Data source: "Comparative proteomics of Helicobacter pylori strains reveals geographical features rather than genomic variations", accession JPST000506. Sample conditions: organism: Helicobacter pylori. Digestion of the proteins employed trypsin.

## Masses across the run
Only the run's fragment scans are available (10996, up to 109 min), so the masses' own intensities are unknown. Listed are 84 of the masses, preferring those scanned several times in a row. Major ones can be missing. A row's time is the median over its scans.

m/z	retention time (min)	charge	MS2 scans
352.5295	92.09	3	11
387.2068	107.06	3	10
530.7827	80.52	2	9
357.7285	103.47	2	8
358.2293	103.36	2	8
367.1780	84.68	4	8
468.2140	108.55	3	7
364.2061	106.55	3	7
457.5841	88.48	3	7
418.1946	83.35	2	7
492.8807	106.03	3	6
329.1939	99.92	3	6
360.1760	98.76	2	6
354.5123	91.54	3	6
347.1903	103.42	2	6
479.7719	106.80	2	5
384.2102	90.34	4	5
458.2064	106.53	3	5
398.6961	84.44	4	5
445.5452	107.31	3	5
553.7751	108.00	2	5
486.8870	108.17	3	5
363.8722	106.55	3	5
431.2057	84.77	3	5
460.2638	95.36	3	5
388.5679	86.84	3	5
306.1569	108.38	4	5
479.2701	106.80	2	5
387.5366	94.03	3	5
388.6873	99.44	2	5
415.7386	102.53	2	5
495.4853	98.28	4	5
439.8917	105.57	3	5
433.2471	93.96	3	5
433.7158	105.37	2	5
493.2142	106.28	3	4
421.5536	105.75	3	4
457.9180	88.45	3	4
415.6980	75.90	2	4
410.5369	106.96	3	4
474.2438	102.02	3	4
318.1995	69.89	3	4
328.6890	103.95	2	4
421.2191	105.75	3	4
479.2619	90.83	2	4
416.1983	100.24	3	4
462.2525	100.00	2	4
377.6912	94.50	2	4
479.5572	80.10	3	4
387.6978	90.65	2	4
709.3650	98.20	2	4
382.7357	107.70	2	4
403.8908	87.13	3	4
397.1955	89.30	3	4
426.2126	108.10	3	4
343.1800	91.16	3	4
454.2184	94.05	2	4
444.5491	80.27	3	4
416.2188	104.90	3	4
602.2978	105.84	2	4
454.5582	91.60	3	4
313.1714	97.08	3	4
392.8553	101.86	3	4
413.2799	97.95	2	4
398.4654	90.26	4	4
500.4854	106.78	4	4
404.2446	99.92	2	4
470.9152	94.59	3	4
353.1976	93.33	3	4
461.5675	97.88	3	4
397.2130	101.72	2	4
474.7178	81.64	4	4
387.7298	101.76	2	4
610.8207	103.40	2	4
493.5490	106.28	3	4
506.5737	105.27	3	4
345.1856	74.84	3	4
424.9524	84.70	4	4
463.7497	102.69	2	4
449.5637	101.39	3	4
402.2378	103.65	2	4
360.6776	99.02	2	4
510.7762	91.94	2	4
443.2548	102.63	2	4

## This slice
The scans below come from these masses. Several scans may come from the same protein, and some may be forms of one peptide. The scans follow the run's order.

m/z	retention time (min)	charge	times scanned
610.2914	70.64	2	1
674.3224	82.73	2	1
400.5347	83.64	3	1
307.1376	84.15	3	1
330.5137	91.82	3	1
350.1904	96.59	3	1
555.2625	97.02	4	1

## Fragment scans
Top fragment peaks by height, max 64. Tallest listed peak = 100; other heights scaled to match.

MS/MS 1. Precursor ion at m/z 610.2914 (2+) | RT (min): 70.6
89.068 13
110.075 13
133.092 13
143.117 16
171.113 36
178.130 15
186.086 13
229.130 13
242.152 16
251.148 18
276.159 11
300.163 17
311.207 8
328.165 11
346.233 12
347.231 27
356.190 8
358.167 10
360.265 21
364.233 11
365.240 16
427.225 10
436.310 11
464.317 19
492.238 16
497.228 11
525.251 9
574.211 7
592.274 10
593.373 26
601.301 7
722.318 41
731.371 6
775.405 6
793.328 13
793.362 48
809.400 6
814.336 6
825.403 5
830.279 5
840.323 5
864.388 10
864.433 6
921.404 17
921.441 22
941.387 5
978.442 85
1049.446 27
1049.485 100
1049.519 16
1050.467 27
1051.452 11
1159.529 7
Ions assigned:
* 1049.49 = y11+
* 978.44 = y10+
* 793.36 = y7+
* 171.11 = b2+
* 921.40 = y9+
* 143.12 = a2+
* 242.15 = b3+
* 492.24 = y4+
* 276.16 = y2+
* 427.23 = b6+
* 864.39 = y8+
* 525.25 = y11++
* 356.19 = b5+
* 601.30 = p-H2O++
Possible peptides:
#1 AVAGGATAESEEK (almost certain, 98%)

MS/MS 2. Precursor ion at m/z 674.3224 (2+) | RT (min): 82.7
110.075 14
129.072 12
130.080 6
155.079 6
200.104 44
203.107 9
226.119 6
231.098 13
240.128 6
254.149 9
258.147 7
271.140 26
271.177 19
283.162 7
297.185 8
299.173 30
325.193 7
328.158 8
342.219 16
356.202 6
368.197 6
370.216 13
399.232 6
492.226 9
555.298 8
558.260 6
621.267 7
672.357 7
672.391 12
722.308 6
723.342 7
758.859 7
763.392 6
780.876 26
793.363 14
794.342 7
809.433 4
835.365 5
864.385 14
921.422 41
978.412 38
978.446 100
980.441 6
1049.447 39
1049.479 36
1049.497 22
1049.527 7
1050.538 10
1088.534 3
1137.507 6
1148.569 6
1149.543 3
Relative to scan 1, the neutral mass is about 128.06 Da heavier. The peaks in common include scan 1's y4+, y7+, y8+, y9+, y10+ and y11+. Moved by the same mass: that scan's b2+ to 299.17 (b4+ here), b3+ to 370.22 (b5+ here), b6+ to 555.30 (b8+ here).
Ions assigned:
* 978.45 = y10+
* 200.10 = b3+
* 921.42 = y9+
* 1049.48 = y11+
* 299.17 = b4+
* 271.18 = a4+
* 864.39 = y8+
* 793.36 = y7+
* 370.22 = b5+
* 492.23 = y4+
* 555.30 = b8+
* 258.15 = y2-H2O+
* 621.27 = y5+
* 1148.57 = y12+
Possible peptides:
#1 GAAVAGGATAESEEK (almost certain, 99%)

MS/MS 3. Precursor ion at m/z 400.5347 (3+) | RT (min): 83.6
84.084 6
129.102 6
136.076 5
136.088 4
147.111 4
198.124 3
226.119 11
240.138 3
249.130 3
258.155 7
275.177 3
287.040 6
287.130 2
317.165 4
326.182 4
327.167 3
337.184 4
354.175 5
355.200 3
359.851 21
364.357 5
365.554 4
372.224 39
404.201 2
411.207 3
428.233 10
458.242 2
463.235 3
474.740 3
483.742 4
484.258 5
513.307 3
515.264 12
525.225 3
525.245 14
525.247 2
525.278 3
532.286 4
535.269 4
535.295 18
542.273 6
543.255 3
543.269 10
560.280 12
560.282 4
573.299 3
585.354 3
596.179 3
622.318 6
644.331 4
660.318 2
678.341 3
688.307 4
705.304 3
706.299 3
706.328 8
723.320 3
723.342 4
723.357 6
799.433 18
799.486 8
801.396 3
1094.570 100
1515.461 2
Ions assigned: nothing assigned
Possible peptides: none found

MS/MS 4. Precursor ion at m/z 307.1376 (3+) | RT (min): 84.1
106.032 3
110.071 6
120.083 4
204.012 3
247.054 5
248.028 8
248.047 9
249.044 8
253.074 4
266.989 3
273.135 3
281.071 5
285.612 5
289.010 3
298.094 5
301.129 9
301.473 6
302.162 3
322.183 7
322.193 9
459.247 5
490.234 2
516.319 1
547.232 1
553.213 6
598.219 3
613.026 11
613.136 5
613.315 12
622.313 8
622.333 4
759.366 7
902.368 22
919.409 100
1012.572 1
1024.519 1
Ions assigned: nothing assigned
Possible peptides: no peptide assigned

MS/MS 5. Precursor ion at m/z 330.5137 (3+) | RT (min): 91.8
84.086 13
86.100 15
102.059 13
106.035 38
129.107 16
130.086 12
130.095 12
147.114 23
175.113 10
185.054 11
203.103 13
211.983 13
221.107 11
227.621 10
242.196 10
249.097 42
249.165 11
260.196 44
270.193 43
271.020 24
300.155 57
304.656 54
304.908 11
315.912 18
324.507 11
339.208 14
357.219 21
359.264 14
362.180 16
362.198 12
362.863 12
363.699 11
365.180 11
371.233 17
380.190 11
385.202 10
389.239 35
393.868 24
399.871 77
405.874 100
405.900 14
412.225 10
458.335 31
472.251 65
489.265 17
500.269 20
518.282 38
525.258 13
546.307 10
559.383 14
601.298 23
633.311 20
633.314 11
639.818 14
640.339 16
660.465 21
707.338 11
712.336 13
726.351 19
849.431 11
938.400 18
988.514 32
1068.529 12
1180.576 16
Ions assigned:
* 472.25 = b4+
* 260.20 = y2+
* 270.19 = b2+
* 518.28 = y4+
* 389.24 = y3+
* 601.30 = b5+
* 147.11 = y1+
* 357.22 = b3+
* 500.27 = y4-H2O+
* 633.31 = y5+
* 371.23 = y3-H2O+
* 339.21 = b3-H2O+
* 712.34 = b6-H2O+
* 130.09 = y1-NH3+
* 324.51 = p-H2O+++
* 242.20 = a2+
* 227.62 = b4-H2O++
Possible peptides:
#1 RLSDEEIK (almost certain, 99%)

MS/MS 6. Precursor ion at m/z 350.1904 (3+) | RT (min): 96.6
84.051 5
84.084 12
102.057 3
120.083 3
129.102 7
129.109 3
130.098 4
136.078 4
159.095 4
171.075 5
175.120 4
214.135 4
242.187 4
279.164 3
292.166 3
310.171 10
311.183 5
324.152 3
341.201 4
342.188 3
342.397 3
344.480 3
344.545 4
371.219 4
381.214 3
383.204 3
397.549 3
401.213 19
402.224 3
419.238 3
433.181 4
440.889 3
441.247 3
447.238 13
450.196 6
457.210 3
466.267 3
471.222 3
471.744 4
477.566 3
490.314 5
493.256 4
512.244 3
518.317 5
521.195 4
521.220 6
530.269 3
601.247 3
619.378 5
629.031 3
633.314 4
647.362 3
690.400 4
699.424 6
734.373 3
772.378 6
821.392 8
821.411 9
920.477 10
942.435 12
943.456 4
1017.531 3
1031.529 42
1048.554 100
Ions assigned:
* 1048.55 = p+
* 447.24 = y3+
* 310.17 = y2+
* 920.48 = y7+
* 821.39 = y6+
* 129.10 = y1-H2O+
* 633.31 = y4+
* 136.08 = immonium Y
* 292.17 = y2-H2O+
* 734.37 = y5+
Possible peptides:
#1 KVSTWHYK (highly likely, 90%)

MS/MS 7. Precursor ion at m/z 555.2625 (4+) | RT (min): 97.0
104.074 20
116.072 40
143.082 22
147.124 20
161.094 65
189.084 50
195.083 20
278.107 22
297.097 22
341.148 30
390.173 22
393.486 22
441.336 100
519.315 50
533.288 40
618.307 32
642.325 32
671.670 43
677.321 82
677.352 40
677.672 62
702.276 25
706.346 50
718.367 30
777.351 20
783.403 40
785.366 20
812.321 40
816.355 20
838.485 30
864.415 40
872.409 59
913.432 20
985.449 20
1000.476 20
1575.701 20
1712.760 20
Ions assigned:
* 677.32 = y17+++
* 161.09 = a2+
* 872.41 = y8+
* 706.35 = y18+++
* 189.08 = b2+
* 864.42 = y14++
* 533.29 = y5+
* 718.37 = y12++
* 785.37 = y7+
* 1000.48 = y9+
Possible peptides:
#1 TSSTNYEKLH[Carbamidomethyl]QSDHAESVK (less likely, 35%)
#2 TSSTNYEK[Carbamidomethyl]LHQSDHAESVK (less likely, 5%)
#3 other (about even, 60%)
The doubt is over which residue is modified.

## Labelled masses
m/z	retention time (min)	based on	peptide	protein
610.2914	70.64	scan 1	AVAGGATAESEEK	a variant or close relative of rplL
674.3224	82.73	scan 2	GAAVAGGATAESEEK	a variant or close relative of rplL
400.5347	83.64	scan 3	no label	-
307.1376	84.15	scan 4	no label	-
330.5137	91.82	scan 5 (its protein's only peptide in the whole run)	RLSDEEIK	DUF2147 domain-containing protein (A0A2A6WLZ8) (rests on one peptide)
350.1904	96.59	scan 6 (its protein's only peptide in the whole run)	KVSTWHYK	Type III restriction enzyme R protein (O25923) (rests on one peptide)
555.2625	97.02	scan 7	TSSTNYEKLH[Carbamidomethyl]QSDHAESVK (only a guess)	a variant or close relative of msrAB, if the peptide is right

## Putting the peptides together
- Scans 1 and 2: 2 peptides of Large ribosomal subunit protein bL12 (rplL, P55834) or of its close relatives.